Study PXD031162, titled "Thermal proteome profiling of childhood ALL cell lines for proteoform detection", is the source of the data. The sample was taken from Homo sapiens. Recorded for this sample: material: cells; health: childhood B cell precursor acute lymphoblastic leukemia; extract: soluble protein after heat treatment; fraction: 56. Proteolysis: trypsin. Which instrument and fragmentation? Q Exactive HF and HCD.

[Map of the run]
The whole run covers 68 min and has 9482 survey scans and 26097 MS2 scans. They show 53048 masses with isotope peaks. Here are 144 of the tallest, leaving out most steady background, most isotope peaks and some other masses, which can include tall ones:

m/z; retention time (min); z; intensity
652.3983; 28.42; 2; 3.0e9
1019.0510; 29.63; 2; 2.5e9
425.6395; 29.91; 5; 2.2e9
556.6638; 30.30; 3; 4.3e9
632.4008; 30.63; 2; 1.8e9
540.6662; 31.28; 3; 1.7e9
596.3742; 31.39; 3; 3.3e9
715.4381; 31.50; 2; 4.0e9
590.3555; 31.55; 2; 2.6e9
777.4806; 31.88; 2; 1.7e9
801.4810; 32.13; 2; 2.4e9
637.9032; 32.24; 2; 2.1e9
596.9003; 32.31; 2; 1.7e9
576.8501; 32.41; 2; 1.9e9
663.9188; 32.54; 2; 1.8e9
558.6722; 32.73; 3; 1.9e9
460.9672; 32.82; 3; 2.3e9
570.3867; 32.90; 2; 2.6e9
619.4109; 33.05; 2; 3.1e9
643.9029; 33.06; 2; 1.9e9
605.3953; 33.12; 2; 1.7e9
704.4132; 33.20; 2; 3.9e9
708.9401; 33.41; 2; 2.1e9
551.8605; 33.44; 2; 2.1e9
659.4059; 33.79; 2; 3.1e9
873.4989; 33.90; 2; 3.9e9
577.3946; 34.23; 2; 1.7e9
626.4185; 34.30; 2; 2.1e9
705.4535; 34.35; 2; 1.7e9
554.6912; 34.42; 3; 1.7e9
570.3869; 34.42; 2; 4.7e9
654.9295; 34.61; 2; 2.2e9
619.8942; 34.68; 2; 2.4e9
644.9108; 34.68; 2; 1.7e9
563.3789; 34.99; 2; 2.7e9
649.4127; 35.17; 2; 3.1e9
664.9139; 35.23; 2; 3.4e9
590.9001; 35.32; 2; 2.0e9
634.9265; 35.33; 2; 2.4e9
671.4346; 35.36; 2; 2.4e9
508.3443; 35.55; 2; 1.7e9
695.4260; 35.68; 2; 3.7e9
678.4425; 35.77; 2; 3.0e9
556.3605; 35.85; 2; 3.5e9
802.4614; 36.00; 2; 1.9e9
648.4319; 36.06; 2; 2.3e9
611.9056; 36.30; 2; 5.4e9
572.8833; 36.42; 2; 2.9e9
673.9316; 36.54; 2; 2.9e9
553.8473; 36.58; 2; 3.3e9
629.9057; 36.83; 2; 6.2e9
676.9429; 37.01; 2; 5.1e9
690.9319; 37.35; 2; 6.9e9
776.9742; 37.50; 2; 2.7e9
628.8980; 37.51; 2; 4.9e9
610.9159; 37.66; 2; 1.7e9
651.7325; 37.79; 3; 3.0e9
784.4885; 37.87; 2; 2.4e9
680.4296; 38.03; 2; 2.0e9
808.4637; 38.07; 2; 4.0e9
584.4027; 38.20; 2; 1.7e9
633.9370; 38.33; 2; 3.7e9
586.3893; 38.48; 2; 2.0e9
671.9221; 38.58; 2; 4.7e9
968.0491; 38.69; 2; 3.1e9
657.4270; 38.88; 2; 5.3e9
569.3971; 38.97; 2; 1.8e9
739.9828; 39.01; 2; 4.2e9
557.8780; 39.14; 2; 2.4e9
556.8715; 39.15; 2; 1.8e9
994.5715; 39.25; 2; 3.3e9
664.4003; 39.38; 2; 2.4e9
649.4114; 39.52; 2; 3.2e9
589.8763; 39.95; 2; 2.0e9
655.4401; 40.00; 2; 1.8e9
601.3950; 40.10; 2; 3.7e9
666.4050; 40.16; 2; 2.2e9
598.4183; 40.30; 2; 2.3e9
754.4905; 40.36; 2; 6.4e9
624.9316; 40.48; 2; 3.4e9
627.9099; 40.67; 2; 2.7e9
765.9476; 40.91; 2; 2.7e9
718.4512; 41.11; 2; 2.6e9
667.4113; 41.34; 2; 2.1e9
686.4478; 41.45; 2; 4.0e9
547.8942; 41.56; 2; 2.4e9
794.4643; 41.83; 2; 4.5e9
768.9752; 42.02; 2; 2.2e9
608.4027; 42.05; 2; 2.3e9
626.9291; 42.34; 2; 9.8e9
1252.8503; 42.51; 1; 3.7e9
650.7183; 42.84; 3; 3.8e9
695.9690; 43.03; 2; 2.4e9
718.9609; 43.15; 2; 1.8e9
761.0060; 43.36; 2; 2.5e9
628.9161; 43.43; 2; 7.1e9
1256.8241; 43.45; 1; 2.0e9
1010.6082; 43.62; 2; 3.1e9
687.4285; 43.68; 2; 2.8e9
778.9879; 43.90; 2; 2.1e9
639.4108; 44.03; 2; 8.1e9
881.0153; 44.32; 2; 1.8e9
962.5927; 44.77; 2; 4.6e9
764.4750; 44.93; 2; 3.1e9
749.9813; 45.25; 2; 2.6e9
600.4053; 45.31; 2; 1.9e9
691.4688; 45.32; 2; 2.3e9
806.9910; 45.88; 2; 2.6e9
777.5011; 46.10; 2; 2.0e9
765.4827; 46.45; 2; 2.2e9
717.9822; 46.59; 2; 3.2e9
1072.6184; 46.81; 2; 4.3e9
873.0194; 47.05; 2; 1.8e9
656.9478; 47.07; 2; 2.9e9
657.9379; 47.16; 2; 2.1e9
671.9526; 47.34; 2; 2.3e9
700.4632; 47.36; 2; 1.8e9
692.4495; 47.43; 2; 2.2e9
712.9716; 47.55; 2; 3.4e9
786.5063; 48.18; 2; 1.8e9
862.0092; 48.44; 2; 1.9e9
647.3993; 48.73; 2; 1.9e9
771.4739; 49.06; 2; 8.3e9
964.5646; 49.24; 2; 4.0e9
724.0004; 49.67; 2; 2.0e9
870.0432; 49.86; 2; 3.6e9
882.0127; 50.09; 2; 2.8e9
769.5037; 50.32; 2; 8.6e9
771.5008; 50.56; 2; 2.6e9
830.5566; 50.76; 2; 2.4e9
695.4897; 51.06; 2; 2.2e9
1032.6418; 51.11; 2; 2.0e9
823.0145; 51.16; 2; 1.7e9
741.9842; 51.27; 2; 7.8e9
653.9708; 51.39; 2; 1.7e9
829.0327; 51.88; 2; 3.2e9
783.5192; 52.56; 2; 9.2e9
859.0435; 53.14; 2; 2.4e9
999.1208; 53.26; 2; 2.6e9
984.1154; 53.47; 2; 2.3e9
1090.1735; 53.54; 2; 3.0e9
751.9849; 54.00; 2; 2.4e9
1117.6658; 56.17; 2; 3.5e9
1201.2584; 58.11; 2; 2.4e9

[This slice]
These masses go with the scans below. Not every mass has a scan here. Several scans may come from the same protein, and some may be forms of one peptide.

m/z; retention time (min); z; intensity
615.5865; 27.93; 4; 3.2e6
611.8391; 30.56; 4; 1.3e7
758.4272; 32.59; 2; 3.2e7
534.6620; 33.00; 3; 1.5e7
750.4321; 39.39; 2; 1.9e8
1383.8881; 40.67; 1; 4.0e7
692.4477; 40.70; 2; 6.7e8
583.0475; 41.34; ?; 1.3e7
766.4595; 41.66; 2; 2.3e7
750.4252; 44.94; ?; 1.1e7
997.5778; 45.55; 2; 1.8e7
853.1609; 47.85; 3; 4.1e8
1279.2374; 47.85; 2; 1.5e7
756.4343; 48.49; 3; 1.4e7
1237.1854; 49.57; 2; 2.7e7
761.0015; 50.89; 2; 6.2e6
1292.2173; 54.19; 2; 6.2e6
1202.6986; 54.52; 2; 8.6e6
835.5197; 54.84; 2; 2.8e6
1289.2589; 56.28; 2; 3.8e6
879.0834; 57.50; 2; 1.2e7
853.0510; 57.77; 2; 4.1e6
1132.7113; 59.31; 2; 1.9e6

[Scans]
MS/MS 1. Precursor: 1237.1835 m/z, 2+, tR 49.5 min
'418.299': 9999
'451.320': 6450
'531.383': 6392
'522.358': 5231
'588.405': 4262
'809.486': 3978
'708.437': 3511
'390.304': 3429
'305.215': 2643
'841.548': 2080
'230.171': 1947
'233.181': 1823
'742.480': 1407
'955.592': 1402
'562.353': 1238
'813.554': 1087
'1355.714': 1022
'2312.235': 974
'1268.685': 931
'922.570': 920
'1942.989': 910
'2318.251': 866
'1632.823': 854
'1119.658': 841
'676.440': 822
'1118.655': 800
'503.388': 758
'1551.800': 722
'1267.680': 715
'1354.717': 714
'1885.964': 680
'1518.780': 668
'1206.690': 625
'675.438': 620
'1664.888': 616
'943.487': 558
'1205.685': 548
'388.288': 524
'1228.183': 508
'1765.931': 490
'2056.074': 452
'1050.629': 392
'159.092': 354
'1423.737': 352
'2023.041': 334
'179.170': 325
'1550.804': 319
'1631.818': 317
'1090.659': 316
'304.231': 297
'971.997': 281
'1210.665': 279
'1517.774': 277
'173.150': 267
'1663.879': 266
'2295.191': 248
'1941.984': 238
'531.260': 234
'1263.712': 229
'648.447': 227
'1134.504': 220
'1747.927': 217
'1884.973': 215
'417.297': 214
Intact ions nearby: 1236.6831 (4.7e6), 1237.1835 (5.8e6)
Plausible peptides:
#1 (+304.21)-LLGPGVNYSGC(+57.02)QITWAK(+304.21) via the M+1 peak (confidence 99%)
Annotation:
ion	m/z
imm W	159.092
cleaved tag	305.215
a1	390.304
b1	418.299
y1	451.320
a2	503.388
y2	522.358
int. PGVNY	531.260
b2	531.383
b3	588.405
y3	708.437
b5	742.480
y4	809.486
a6	813.554
b6	841.548
y5	922.570
b7	955.592
y6	1050.629
a8	1090.659
b8	1118.655
b8 M+1	1119.658
b9	1205.685
b9 M+1	1206.690
y7	1210.665
y8	1267.680
y8 M+1	1268.685
y9	1354.717
y9 M+1	1355.714
y10	1517.774
y10 M+1	1518.780
b12	1550.804
b12 M+1	1551.800
y11	1631.818
y11 M+1	1632.823
b13	1663.879
b13 M+1	1664.888
y14	1884.973
y14 M+1	1885.964
y15	1941.984
y15 M+1	1942.989

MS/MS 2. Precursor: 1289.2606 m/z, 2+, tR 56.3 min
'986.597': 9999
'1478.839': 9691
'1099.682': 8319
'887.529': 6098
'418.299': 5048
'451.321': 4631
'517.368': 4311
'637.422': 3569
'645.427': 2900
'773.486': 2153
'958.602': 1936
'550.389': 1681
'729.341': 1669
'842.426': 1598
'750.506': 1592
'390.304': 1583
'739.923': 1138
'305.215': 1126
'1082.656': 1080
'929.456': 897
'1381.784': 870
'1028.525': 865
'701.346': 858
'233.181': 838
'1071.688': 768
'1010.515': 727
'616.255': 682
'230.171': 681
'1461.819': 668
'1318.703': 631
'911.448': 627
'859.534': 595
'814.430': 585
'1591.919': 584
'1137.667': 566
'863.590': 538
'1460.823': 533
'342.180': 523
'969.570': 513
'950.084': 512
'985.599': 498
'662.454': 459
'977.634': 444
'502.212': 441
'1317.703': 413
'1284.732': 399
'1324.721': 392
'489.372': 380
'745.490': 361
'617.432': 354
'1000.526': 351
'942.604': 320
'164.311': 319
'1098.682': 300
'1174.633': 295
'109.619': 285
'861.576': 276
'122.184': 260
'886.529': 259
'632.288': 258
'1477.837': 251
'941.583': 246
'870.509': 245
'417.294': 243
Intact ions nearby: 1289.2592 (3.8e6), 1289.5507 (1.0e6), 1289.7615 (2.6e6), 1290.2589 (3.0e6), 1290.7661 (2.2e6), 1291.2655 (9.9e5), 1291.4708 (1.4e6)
Plausible peptides:
#1 (+304.21)-LVQQNVIPPFC(+57.02)NLLSVK(+304.21) (confidence 99%)
Annotation:
ion	m/z
cleaved tag	305.215
int. QNV	342.180
a1	390.304
b1	418.299
y1	451.321
a2	489.372
int. PPFC(+57.02)	502.212
b2	517.368
y2	550.389
int. PPFC(+57.02)N	616.255
a3	617.432
int. PFC(+57.02)NL	632.288
y3	637.422
b3	645.427
int. PPFC(+57.02)NL	729.341
y10^2	739.923
a4	745.490
y4	750.506
b4	773.486
a5	859.534
y5	863.590
b5-NH3	870.509
b5	887.529
a6	958.602
b6-NH3	969.570
y6	977.634
b6	986.597
a7	1071.688
b7-NH3	1082.656
b7	1099.682
y7	1137.667
y8	1284.732
y9	1381.784
y10-H2O	1460.823
y10-NH3	1461.819
y10	1478.839
y11	1591.919

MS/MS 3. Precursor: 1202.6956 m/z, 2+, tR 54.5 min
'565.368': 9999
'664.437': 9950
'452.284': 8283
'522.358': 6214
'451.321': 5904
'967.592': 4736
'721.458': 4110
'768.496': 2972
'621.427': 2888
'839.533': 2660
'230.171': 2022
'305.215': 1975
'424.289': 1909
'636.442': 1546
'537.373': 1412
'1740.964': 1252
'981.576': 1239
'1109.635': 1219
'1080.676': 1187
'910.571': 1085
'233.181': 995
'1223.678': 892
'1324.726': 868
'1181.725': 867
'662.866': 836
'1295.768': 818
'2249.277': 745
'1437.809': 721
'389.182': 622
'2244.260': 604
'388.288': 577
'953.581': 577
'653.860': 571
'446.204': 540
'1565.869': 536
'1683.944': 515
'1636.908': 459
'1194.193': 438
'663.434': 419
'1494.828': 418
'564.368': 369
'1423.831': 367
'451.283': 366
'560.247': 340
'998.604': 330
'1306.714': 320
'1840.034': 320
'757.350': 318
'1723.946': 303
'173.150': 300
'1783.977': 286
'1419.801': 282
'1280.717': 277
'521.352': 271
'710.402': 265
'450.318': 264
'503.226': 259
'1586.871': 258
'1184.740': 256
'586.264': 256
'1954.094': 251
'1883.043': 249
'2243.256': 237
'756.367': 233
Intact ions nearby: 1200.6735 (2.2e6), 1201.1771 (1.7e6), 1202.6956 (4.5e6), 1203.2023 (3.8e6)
Plausible peptides:
#1 (+304.21)-FLVGPYQNTIGAAFVAK(+304.21) (confidence 99%)
Annotation:
ion	m/z
cleaved tag	305.215
int. PYQ	389.182
a1	424.289
int. GPYQ	446.204
y1	451.321
b1	452.284
int. PYQN	503.226
y2	522.358
a2	537.373
b2	565.368
y3	621.427
a3	636.442
b3	664.437
b4	721.458
y4	768.496
y5	839.533
y6	910.571
a6	953.581
y7	967.592
b6	981.576
y8	1080.676
b7	1109.635
y9	1181.725
p-NH3^2	1194.193
b8	1223.678
y10	1295.768
b9-H2O	1306.714
b9	1324.726
b10-H2O	1419.801
y11	1423.831
b10	1437.809
b11	1494.828
b12	1565.869
b13	1636.908
y13	1683.944
y14-NH3	1723.946
y14	1740.964
b14	1783.977
y15	1840.034
b15	1883.043
b16	1954.094

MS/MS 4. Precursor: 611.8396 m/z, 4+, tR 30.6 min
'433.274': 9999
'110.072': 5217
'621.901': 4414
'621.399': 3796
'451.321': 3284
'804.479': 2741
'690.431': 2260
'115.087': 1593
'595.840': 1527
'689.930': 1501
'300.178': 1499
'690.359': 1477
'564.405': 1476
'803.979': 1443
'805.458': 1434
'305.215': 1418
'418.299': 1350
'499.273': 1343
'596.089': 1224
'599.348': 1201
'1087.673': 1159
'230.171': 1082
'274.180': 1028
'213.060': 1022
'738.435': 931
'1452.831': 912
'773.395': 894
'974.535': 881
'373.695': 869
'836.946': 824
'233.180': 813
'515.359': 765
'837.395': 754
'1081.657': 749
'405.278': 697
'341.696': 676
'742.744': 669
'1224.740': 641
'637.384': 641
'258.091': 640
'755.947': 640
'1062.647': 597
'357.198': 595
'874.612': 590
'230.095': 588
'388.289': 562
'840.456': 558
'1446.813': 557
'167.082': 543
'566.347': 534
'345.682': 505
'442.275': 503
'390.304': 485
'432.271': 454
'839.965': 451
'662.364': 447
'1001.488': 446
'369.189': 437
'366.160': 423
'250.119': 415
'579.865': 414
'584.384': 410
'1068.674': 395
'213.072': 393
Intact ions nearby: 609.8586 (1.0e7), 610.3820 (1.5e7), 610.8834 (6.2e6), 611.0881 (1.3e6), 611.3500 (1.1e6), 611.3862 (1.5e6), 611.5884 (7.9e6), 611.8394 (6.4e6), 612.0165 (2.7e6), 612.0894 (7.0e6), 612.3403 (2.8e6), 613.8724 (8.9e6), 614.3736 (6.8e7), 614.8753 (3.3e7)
Plausible peptides:
#1 (+304.21)-QPC(+57.02)M(+15.99)PMHPDRPLVIK(+304.21) via the M+1 peak (confidence 98%)
Annotation:
ion	m/z
imm H	110.072
cleaved tag	305.215
int. PMH	366.160
int. PDR	369.189
a1	405.278
b1	433.274
y1	451.321
y6^2	515.359
y2	564.405
y8^2	621.399
y8^2 M+1	621.901
a3	662.364
y9^2	689.930
b3	690.359
y9^2 M+1	690.431
b4-CH4SO	773.395
y11^2	803.979
y11^2 M+1	804.479
b4	837.395
b6-CH4SO	1001.488

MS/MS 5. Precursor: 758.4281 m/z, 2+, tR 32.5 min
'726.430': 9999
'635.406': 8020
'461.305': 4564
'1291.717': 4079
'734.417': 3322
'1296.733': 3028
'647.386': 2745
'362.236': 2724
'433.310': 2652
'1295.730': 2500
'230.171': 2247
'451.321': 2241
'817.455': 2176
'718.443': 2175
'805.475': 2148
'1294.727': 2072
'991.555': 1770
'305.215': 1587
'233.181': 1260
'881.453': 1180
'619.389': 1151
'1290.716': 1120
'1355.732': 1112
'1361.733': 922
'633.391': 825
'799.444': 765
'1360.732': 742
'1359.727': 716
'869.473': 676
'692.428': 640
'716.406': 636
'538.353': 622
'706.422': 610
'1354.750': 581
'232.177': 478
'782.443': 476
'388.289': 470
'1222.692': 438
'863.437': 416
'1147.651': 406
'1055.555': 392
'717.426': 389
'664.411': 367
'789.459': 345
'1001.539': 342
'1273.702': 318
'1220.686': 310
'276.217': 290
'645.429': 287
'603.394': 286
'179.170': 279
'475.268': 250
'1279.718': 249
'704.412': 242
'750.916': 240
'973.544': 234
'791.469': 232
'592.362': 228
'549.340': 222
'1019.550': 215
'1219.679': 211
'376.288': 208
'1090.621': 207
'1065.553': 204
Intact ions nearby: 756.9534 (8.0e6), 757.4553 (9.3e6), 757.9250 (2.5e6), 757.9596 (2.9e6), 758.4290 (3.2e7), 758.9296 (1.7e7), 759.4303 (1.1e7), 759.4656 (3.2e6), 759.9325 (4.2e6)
Plausible peptides:
#1 (+304.21)-GVWSM(+15.99)PSK(+304.21) (confidence 99%)
Annotation:
ion	m/z
cleaved tag	305.215
b1	362.236
a2	433.310
y1	451.321
b2	461.305
y2	538.353
a3	619.389
y3	635.406
b3	647.386
a4	706.422
b4-H2O	716.406
y4-CH4SO	718.443
p-CH4SO^2	726.430
b4	734.417
y4	782.443
y5-CH4SO	805.475
b5-CH4SO	817.455
b5-H2O	863.437
y5	869.473
b5	881.453
y6-CH4SO	991.555
b7-CH4SO	1001.539
y6	1055.555
y7-CH4SO	1090.621

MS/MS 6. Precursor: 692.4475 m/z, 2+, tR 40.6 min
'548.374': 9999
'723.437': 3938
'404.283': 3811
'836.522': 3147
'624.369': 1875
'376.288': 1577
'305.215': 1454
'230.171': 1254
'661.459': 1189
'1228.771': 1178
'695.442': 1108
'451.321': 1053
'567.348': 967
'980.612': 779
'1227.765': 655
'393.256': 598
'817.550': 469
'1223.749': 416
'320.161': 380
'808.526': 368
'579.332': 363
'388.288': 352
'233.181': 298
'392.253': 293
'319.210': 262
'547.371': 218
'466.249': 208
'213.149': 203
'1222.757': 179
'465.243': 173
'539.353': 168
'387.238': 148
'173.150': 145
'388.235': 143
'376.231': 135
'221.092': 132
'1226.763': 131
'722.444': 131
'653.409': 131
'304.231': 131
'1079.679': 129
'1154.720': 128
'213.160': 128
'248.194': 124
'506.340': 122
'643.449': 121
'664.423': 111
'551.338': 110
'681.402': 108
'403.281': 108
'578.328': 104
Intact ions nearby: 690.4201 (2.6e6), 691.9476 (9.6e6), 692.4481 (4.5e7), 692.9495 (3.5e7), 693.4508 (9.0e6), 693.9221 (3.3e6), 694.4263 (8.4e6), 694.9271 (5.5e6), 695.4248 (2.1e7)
Plausible peptides:
#1 (+304.21)-VYGVIPK(+304.21) (confidence 99%)
Annotation:
ion	m/z
int. VI	213.160
int. YG	221.092
cleaved tag	305.215
int. YGV	320.161
a1	376.288
b1	404.283
y1	451.321
a2	539.353
y2	548.374
b2	567.348
b3	624.369
y3-H2O	643.449
y3	661.459
a4	695.442
b4	723.437
a5	808.526
y5	817.550
b5	836.522
y6	980.612

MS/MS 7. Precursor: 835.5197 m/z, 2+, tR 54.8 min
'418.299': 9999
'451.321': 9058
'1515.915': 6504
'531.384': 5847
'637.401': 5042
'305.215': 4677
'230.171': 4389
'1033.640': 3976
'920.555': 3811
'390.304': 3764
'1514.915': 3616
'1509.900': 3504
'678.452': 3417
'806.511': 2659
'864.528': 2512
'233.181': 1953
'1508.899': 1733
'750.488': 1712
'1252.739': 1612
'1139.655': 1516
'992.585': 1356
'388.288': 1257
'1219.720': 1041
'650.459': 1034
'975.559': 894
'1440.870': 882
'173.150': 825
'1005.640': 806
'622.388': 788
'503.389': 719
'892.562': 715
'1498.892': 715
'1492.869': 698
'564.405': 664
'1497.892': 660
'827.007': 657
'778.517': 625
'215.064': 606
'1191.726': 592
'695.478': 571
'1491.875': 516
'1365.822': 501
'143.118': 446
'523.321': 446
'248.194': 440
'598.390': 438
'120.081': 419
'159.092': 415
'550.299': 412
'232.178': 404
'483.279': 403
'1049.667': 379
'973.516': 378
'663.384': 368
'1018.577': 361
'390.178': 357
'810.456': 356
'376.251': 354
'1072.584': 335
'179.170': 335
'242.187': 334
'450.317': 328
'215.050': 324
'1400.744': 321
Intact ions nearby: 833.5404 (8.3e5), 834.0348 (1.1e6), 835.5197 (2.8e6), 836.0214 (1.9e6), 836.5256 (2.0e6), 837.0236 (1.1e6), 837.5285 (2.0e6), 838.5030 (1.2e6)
Plausible peptides:
#1 (+304.21)-LLFQNLWK(+304.21) (confidence 99%)
Annotation:
ion	m/z
imm F	120.081
imm W	159.092
cleaved tag	305.215
int. FQN	390.178
a1	390.304
b1	418.299
y1	451.321
a2	503.389
b2	531.384
y2	637.401
a3	650.459
b3	678.452
y3	750.488
a4	778.517
b4	806.511
p-NH3^2	827.007
y4	864.528
a5	892.562
b5	920.555
y5-NH3	975.559
y5	992.585
a6	1005.640
b6	1033.640
y6	1139.655
a7	1191.726
b7	1219.720
y7	1252.739

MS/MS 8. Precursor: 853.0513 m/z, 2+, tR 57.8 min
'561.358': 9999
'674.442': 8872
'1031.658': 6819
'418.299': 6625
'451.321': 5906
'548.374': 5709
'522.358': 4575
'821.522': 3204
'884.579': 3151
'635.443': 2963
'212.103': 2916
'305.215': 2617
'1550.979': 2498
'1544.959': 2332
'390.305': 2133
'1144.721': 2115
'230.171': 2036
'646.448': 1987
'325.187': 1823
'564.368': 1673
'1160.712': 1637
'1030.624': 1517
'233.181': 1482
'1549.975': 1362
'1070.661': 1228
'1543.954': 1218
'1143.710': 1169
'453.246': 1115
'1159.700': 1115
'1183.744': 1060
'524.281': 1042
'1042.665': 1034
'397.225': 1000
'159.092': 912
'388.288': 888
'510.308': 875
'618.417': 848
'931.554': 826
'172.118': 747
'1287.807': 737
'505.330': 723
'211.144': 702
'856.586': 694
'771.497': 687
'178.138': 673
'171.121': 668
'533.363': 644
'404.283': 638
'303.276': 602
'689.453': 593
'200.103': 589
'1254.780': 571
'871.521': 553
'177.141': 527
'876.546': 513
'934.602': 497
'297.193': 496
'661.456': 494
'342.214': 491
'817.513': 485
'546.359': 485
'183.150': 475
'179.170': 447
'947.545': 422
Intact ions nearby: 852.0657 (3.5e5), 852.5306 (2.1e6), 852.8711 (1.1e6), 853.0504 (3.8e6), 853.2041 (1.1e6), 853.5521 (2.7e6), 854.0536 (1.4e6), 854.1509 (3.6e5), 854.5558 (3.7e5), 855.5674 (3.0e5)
Plausible peptides:
#1 (+304.21)-LE(+14.02)LPLWLAK(+304.21) (confidence 90%)
Annotation:
ion	m/z
imm W	159.092
int. LP-CO	183.150
int. LP	211.144
cleaved tag	305.215
a1	390.305
int. PLW	397.225
b1	418.299
y1	451.321
y2-NH3	505.330
int. LPLW	510.308
y2	522.358
a2	533.363
b2	561.358
y7-NH3^2	564.368
y3-NH3	618.417
y3	635.443
a3	646.448
b3	674.442
b4	771.497
y4	821.522
a5	856.586
b5	884.579
y5	934.602
y6	1031.658
a6	1042.665
b6	1070.661
b7	1183.744
b8	1254.780
y8	1287.807

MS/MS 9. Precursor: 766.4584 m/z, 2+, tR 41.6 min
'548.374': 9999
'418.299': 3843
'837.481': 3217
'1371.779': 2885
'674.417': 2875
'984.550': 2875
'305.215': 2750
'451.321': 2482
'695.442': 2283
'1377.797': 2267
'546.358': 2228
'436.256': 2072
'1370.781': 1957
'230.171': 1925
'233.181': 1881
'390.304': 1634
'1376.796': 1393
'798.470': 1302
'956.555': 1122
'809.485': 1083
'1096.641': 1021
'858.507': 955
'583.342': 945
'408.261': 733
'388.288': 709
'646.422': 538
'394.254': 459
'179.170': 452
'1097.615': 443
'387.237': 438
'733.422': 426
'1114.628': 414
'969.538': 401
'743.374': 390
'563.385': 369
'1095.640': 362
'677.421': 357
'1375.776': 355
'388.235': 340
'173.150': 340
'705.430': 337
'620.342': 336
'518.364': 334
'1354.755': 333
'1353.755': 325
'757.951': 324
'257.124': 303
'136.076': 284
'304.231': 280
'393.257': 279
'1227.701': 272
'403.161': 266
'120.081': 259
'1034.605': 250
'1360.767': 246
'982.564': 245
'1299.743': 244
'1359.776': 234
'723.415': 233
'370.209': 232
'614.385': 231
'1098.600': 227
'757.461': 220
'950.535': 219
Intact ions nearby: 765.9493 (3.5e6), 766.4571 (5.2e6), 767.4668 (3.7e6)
Plausible peptides:
#1 (+304.21)-LQQYFPK(+304.21) (confidence 99%)
Annotation:
ion	m/z
imm F	120.081
imm Y	136.076
int. QQ	257.124
cleaved tag	305.215
a1	390.304
b1	418.299
y1	451.321
a2	518.364
b2	546.358
y2	548.374
a3	646.422
b3	674.417
y3	695.442
p-H2O^2	757.461
p-NH3^2	757.951
a4	809.485
b4	837.481
y4	858.507
a5	956.555
y5-NH3	969.538
b5	984.550
y6	1114.628
Likely also present: (+304.21)-MPSLPSYK(+304.21), charge 2, m/z 765.95; its peaks: y2 614.385, b3 620.342, b4 733.422, y4 798.470, y7 1095.640

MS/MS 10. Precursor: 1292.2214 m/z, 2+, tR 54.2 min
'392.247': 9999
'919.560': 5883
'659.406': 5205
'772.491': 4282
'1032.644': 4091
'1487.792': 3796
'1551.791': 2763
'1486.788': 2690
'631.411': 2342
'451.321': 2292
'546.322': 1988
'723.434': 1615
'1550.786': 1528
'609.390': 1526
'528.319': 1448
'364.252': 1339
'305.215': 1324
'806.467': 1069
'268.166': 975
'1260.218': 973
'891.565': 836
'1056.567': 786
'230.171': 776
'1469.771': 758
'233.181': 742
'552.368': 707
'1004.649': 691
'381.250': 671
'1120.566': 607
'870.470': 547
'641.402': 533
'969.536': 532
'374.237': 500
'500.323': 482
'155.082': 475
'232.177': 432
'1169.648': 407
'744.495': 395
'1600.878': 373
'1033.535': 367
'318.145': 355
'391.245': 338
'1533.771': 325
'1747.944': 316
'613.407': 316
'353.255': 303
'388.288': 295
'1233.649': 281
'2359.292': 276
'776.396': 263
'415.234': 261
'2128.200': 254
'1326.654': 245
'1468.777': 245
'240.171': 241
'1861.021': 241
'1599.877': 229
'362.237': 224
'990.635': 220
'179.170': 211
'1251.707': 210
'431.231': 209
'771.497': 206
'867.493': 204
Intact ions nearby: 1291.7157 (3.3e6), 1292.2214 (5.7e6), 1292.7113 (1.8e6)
Plausible peptides:
#1 (+304.21)-SPGIIFIPGYLSYM(+15.99)NGTK(+304.21) via the M+1 peak (confidence 99%)
Annotation:
ion	m/z
int. PG	155.082
int. PGI	268.166
cleaved tag	305.215
int. PGY	318.145
a1	364.252
int. PGII	381.250
b1	392.247
int. FIPG	415.234
int. IPGY	431.231
y1	451.321
int. PGIIF	528.319
b3	546.322
y2	552.368
y3	609.390
a4	631.411
b4-H2O	641.402
b4	659.406
y4	723.434
a5	744.495
b5	772.491
y5-CH4SO	806.467
y5	870.470
a6	891.565
b6	919.560
y6-CH4SO	969.536
a7	1004.649
b7	1032.644
y6	1033.535
y7-CH4SO	1056.567
y7	1120.566
y8-CH4SO	1169.648
y8	1233.649
y11-CH4SO	1486.788
y11-CH4SO M+1	1487.792
y11-NH3	1533.771
y11	1550.786
y11 M+1	1551.791
y12-CH4SO	1599.877
y12-CH4SO M+1	1600.878

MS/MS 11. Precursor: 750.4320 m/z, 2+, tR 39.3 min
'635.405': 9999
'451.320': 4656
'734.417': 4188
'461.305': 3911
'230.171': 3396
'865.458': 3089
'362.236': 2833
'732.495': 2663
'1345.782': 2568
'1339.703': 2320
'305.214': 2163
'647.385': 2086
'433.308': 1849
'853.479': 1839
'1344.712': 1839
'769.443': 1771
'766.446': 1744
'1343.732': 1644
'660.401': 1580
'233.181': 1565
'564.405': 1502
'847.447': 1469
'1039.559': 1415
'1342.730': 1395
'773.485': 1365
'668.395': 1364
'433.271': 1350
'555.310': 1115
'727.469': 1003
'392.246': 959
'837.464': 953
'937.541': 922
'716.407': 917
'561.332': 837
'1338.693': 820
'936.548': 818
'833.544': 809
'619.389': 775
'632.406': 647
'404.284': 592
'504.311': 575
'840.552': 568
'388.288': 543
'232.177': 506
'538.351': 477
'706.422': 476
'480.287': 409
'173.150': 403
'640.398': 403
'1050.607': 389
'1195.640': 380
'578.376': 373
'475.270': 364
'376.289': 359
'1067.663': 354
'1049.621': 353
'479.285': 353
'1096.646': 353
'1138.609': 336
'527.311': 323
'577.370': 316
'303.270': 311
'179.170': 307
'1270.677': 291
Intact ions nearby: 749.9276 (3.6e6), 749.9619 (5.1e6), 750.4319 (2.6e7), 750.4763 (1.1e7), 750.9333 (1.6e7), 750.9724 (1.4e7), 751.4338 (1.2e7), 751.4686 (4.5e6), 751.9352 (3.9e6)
Against scan 5, this peptide measures about 15.99 Da lighter. Recurring here: that scan's b1, b2, b3, b4, y1, y2 and y3. Moved by the same mass: that scan's b5 to 865.458, y4 to 766.446, y5 to 853.479, y6 to 1039.559.
Plausible peptides:
#1 (+304.21)-GVWSMPSK(+304.21) (confidence 99%)
Annotation:
ion	m/z
cleaved tag	305.214
b1	362.236
a2	433.308
y1	451.320
b2	461.305
y2	538.351
a3	619.389
y3	635.405
b3	647.385
a4	706.422
b4-H2O	716.407
b4	734.417
y4	766.446
a5	837.464
b5-H2O	847.447
y5	853.479
b5	865.458
y6	1039.559

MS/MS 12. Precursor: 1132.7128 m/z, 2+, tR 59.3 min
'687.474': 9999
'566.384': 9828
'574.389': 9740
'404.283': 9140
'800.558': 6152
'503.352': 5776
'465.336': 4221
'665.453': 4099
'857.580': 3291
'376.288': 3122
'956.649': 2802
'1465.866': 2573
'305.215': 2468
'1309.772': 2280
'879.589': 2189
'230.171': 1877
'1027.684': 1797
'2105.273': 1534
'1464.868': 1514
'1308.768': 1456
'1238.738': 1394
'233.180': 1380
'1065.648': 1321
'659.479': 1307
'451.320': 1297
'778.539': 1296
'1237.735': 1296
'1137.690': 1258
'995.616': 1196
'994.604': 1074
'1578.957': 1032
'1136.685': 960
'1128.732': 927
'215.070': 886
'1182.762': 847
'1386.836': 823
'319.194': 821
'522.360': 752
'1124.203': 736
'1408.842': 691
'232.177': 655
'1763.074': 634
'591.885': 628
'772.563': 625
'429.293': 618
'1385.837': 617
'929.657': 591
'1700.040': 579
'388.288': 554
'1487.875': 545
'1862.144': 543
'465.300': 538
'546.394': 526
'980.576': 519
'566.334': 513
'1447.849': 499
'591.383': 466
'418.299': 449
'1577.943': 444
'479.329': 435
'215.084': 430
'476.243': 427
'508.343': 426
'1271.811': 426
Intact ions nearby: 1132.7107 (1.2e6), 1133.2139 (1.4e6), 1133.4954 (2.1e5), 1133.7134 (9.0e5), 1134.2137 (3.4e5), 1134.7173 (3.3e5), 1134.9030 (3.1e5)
Plausible peptides: no reliable match

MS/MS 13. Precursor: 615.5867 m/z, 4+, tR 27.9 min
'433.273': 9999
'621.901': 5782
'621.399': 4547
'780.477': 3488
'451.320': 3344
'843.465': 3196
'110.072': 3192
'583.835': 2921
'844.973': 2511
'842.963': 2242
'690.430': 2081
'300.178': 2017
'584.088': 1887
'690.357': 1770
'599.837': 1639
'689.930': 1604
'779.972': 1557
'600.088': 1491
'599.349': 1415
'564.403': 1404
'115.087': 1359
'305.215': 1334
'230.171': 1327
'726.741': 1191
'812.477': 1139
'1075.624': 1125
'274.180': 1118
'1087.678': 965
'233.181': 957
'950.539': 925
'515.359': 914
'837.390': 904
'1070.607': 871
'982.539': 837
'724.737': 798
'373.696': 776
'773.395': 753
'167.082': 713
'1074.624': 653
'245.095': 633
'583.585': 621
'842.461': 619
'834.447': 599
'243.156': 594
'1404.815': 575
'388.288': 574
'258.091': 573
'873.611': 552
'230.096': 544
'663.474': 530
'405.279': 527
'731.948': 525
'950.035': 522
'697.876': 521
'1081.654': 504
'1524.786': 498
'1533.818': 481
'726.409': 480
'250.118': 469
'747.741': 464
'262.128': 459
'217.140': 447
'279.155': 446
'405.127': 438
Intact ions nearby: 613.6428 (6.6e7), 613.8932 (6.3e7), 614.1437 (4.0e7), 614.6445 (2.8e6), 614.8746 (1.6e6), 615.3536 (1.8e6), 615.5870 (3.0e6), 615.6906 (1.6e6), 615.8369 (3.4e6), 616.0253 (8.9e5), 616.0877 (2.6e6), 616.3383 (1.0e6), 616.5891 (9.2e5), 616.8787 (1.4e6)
Plausible peptides:
#1 (+304.21)-QPC(+57.02)M(+15.99)PM(+15.99)HPDRPLVIK(+304.21) (confidence 99%)
Annotation:
ion	m/z
imm H	110.072
cleaved tag	305.215
int. PC(+57.02)M(+15.99)	405.127
a1	405.279
b1	433.273
y1	451.320
y6^2	515.359
y2	564.403
y8^2	621.399
y8^2 M+1	621.901
y3	663.474
y9^2	689.930
b3	690.357
y9^2 M+1	690.430
b4-CH4SO	773.395
b4	837.390
y5	873.611

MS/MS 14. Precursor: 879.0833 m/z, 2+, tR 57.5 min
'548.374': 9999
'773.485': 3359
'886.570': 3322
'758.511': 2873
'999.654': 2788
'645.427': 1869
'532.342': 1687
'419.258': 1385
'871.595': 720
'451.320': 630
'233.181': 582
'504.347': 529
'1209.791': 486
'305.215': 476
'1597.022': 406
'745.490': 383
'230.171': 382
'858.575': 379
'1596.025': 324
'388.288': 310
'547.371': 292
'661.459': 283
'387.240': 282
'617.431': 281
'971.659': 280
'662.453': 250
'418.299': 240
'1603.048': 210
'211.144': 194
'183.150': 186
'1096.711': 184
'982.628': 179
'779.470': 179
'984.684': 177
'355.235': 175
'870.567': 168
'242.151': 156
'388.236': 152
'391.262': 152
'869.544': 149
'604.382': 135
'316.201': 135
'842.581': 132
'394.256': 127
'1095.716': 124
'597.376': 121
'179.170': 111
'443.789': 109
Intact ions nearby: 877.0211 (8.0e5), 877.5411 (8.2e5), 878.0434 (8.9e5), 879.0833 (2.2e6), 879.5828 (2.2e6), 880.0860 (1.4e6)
Plausible peptides:
#1 (+304.21)-NLLQLLPIPK(+304.21) (confidence 99%)
Annotation:
ion	m/z
int. LP-CO	183.150
int. LP	211.144
int. LQ	242.151
cleaved tag	305.215
int. LLQ	355.235
a1	391.262
b1	419.258
y1	451.320
a2	504.347
b2	532.342
y2	548.374
a3	617.431
b3	645.427
y3	661.459
a4	745.490
y4	758.511
b4	773.485
a5	858.575
b5-NH3	869.544
p-NH3^2	870.567
y5	871.595
b5	886.570
a6	971.659
b6-NH3	982.628
y6	984.684
b6	999.654
y7-NH3	1095.716
b7	1096.711
b8	1209.791

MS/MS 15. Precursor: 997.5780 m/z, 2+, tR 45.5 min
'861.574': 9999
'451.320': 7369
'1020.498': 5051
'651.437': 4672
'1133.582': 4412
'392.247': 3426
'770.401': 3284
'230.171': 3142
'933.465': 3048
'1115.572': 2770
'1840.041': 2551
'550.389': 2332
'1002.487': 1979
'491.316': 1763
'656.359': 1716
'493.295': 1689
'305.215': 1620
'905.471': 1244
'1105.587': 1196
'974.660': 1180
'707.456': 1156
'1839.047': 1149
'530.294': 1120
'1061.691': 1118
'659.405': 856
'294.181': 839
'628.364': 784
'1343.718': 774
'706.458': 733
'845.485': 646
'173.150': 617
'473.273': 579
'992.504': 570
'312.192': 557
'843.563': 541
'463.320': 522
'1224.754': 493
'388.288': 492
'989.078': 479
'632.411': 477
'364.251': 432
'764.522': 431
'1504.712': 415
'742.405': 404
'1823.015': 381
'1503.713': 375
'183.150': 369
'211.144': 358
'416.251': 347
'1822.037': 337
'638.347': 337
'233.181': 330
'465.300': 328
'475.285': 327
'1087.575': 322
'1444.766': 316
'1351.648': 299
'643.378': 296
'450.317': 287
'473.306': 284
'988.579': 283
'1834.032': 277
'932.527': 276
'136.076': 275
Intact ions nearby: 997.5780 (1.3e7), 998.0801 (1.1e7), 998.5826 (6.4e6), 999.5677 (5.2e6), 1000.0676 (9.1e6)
Plausible peptides:
#1 (+304.21)-STYNYSLPITVK(+304.21) (confidence 99%)
Annotation:
ion	m/z
imm Y	136.076
int. LP-CO	183.150
int. LP	211.144
int. PIT-H2O	294.181
cleaved tag	305.215
int. PIT	312.192
a1	364.251
b1	392.247
y1	451.320
a2	465.300
b2-H2O	475.285
b2	493.295
y2	550.389
a3	628.364
b3-H2O	638.347
y3	651.437
b3	656.359
a4	742.405
y4	764.522
b4	770.401
y5-H2O	843.563
y5	861.574
a5	905.471
b5	933.465
y6	974.660
p-H2O^2	988.579
p-H2O^2 M+1	989.078
a6	992.504
b6-H2O	1002.487
b6	1020.498
y7	1061.691
a7	1105.587
b7-H2O	1115.572
b7	1133.582
y8	1224.754
b9	1343.718
b10	1444.766

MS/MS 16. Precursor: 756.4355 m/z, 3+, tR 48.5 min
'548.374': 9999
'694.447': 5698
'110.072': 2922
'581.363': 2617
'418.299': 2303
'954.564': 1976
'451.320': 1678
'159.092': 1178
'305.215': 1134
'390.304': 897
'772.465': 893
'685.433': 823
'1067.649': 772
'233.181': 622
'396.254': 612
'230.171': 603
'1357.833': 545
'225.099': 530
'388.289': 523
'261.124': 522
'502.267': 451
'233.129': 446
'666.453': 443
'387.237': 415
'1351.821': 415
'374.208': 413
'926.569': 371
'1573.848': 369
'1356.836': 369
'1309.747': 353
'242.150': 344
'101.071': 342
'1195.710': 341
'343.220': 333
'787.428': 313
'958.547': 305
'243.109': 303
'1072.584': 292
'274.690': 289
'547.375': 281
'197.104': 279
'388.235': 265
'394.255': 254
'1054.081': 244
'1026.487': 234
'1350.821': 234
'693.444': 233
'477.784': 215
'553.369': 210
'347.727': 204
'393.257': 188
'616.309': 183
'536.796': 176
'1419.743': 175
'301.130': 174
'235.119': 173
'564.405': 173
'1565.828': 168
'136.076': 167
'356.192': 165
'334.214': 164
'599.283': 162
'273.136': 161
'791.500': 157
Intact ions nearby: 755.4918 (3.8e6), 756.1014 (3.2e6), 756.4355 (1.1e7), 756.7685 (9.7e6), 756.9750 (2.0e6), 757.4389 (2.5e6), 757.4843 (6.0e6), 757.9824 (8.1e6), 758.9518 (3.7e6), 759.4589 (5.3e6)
Plausible peptides:
#1 (+304.21)-IYLPYLQNWSHPK(+304.21) (confidence 99%)
Annotation:
ion	m/z
imm Q	101.071
imm H	110.072
imm Y	136.076
imm W	159.092
int. SH-CO	197.104
int. SH	225.099
int. PY-CO	233.129
int. HP	235.119
int. LQ	242.150
int. QN	243.109
int. PY	261.124
int. NW-CO	273.136
y2^2	274.690
int. NW	301.130
cleaved tag	305.215
y3^2	343.220
int. LQN	356.192
int. YLP	374.208
a1	390.304
b1	418.299
y1	451.320
int. PYLQ	502.267
y6^2	536.796
y2	548.374
a2	553.369
b2	581.363
int. PYLQN	616.309
a3	666.453
y3	685.433
b3	694.447
y4	772.465
y10^2	787.428
b4	791.500
a5	926.569
b5	954.564
y5	958.547
b6	1067.649
y6	1072.584
b7	1195.710
b8	1309.747
b10-NH3	1565.828
y10	1573.848

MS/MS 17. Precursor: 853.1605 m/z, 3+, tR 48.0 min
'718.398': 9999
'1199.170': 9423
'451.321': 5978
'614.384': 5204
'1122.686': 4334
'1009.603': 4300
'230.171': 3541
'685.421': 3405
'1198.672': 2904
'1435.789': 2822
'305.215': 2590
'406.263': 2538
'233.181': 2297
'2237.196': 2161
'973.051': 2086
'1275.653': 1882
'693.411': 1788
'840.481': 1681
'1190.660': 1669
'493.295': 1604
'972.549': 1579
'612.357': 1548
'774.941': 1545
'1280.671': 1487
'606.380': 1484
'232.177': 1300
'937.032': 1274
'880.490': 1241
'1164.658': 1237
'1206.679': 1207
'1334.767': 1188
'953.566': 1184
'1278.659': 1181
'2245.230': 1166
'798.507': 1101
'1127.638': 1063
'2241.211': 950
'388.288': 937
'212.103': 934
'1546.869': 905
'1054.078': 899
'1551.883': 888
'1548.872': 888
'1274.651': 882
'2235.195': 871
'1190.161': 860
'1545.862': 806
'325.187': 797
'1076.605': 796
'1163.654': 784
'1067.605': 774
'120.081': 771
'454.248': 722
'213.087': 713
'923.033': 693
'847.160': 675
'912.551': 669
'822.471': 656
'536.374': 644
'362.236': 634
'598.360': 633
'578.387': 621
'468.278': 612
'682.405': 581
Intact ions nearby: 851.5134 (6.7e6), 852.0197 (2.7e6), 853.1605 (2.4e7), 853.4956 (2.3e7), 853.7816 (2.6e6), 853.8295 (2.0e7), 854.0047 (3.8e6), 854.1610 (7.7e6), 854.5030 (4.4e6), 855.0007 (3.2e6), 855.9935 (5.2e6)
Plausible peptides:
#1 (+304.21)-TSLSFLNRPDLPNLAYK(+304.21) (confidence 99%)
Annotation:
ion	m/z
imm F	120.081
int. PN	212.103
int. PD	213.087
cleaved tag	305.215
int. LPN	325.187
b1	406.263
y1	451.321
b2	493.295
a3	578.387
b3	606.380
b8^2	612.357
y2	614.384
y3	685.421
b4	693.411
b10^2	718.398
b11^2	774.941
y4	798.507
b5-H2O	822.471
b5	840.481
p-H2O^3	847.160
b13^2	880.490
y5	912.551
b14^2	937.032
b6	953.566
b15^2	972.549
b15^2 M+1	973.051
y6	1009.603
b16^2	1054.078
b7	1067.605
y16^2	1076.605
y7	1122.686
b8-NH3	1206.679
y9	1334.767
b10	1435.789
b11	1548.872

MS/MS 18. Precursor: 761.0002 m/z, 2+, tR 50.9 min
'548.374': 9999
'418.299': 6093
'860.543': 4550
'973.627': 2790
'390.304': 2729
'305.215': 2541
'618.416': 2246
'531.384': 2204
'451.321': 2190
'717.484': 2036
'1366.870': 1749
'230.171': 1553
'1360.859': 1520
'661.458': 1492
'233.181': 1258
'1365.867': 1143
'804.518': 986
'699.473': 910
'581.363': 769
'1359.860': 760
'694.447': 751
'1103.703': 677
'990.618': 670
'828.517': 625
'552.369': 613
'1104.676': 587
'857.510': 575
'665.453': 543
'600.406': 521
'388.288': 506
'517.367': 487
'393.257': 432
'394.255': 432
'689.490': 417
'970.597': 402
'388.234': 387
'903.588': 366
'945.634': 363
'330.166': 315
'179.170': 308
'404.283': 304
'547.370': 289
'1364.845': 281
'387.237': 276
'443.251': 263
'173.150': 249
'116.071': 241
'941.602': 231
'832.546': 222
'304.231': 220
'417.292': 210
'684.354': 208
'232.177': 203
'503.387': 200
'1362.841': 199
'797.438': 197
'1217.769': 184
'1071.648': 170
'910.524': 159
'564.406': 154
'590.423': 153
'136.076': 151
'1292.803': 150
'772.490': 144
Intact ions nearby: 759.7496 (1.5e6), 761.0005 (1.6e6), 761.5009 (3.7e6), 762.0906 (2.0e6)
Plausible peptides:
#1 (+304.21)-ILSVE(+14.02)LPK(+304.21) (confidence 90%)
Annotation:
ion	m/z
cleaved tag	305.215
int. SVE(+14.02)	330.166
a1	390.304
b1	418.299
int. LSVE(+14.02)	443.251
y1	451.321
a2	503.387
b2	531.384
y2	548.374
a3	590.423
b3-H2O	600.406
b3	618.416
y3	661.458
a4	689.490
b4-H2O	699.473
b4	717.484
y4	804.518
a5	832.546
b5	860.543
y5	903.588
a6	945.634
b6	973.627
y6	990.618
y7	1103.703

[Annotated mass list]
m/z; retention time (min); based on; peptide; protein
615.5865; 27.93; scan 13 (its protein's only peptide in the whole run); (+304.21)-QPC(+57.02)M(+15.99)PM(+15.99)HPDRPLVIK(+304.21); STAT3 (rests on one peptide)
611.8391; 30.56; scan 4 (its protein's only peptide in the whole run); (+304.21)-QPC(+57.02)M(+15.99)PMHPDRPLVIK(+304.21) via the M+1 peak; STAT3 (rests on one peptide)
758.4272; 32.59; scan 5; (+304.21)-GVWSM(+15.99)PSK(+304.21); ABHD10
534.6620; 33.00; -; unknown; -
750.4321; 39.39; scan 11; (+304.21)-GVWSMPSK(+304.21); ABHD10
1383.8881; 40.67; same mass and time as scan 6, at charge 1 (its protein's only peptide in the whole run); (+304.21)-VYGVIPK(+304.21); RNASET2 (rests on one peptide)
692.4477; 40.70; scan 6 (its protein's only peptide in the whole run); (+304.21)-VYGVIPK(+304.21); RNASET2 (rests on one peptide)
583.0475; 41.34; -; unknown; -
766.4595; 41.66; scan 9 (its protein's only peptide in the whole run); (+304.21)-LQQYFPK(+304.21); USP48 (rests on one peptide)
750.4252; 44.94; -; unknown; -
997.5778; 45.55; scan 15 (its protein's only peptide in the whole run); (+304.21)-STYNYSLPITVK(+304.21); GTF3C5 (rests on one peptide)
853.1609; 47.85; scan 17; (+304.21)-TSLSFLNRPDLPNLAYK(+304.21); ABHD10
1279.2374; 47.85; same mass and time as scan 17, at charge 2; (+304.21)-TSLSFLNRPDLPNLAYK(+304.21); ABHD10
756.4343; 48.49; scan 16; (+304.21)-IYLPYLQNWSHPK(+304.21); UEVLD
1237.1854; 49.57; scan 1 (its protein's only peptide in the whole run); (+304.21)-LLGPGVNYSGC(+57.02)QITWAK(+304.21) via the M+1 peak; STAT3 (rests on one peptide)
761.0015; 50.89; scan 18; (+304.21)-ILSVE(+14.02)LPK(+304.21); GINS3
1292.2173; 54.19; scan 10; (+304.21)-SPGIIFIPGYLSYM(+15.99)NGTK(+304.21) via the M+1 peak; ABHD10
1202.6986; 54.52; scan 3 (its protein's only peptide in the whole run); (+304.21)-FLVGPYQNTIGAAFVAK(+304.21); RAB24 (rests on one peptide)
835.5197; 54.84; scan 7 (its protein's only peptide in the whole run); (+304.21)-LLFQNLWK(+304.21); EIF4E2 (rests on one peptide)
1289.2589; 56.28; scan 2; (+304.21)-LVQQNVIPPFC(+57.02)NLLSVK(+304.21); KPNA3
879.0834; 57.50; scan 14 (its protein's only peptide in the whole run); (+304.21)-NLLQLLPIPK(+304.21); LRIF1 (rests on one peptide)
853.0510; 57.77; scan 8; (+304.21)-LE(+14.02)LPLWLAK(+304.21); GINS3
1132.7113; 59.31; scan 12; unknown; -

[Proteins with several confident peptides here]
- Scans 1, 4 and 13: 2 peptides of Signal transducer and activator of transcription 3 (STAT3, P40763). These scans cover residues 326-340 and 532-548 of its 770 residues.
- Scans 5, 10, 11 and 17: 3 peptides of Palmitoyl-protein thioesterase ABHD10, mitochondrial (ABHD10, Q9NUJ1). These scans cover residues 53-69, 75-92 and 201-208 of its 306 residues.
- Scans 8 and 18: 2 peptides of DNA replication complex GINS protein PSF3 (GINS3, Q9BRX5). These scans cover residues 66-74 and 83-90 of its 216 residues.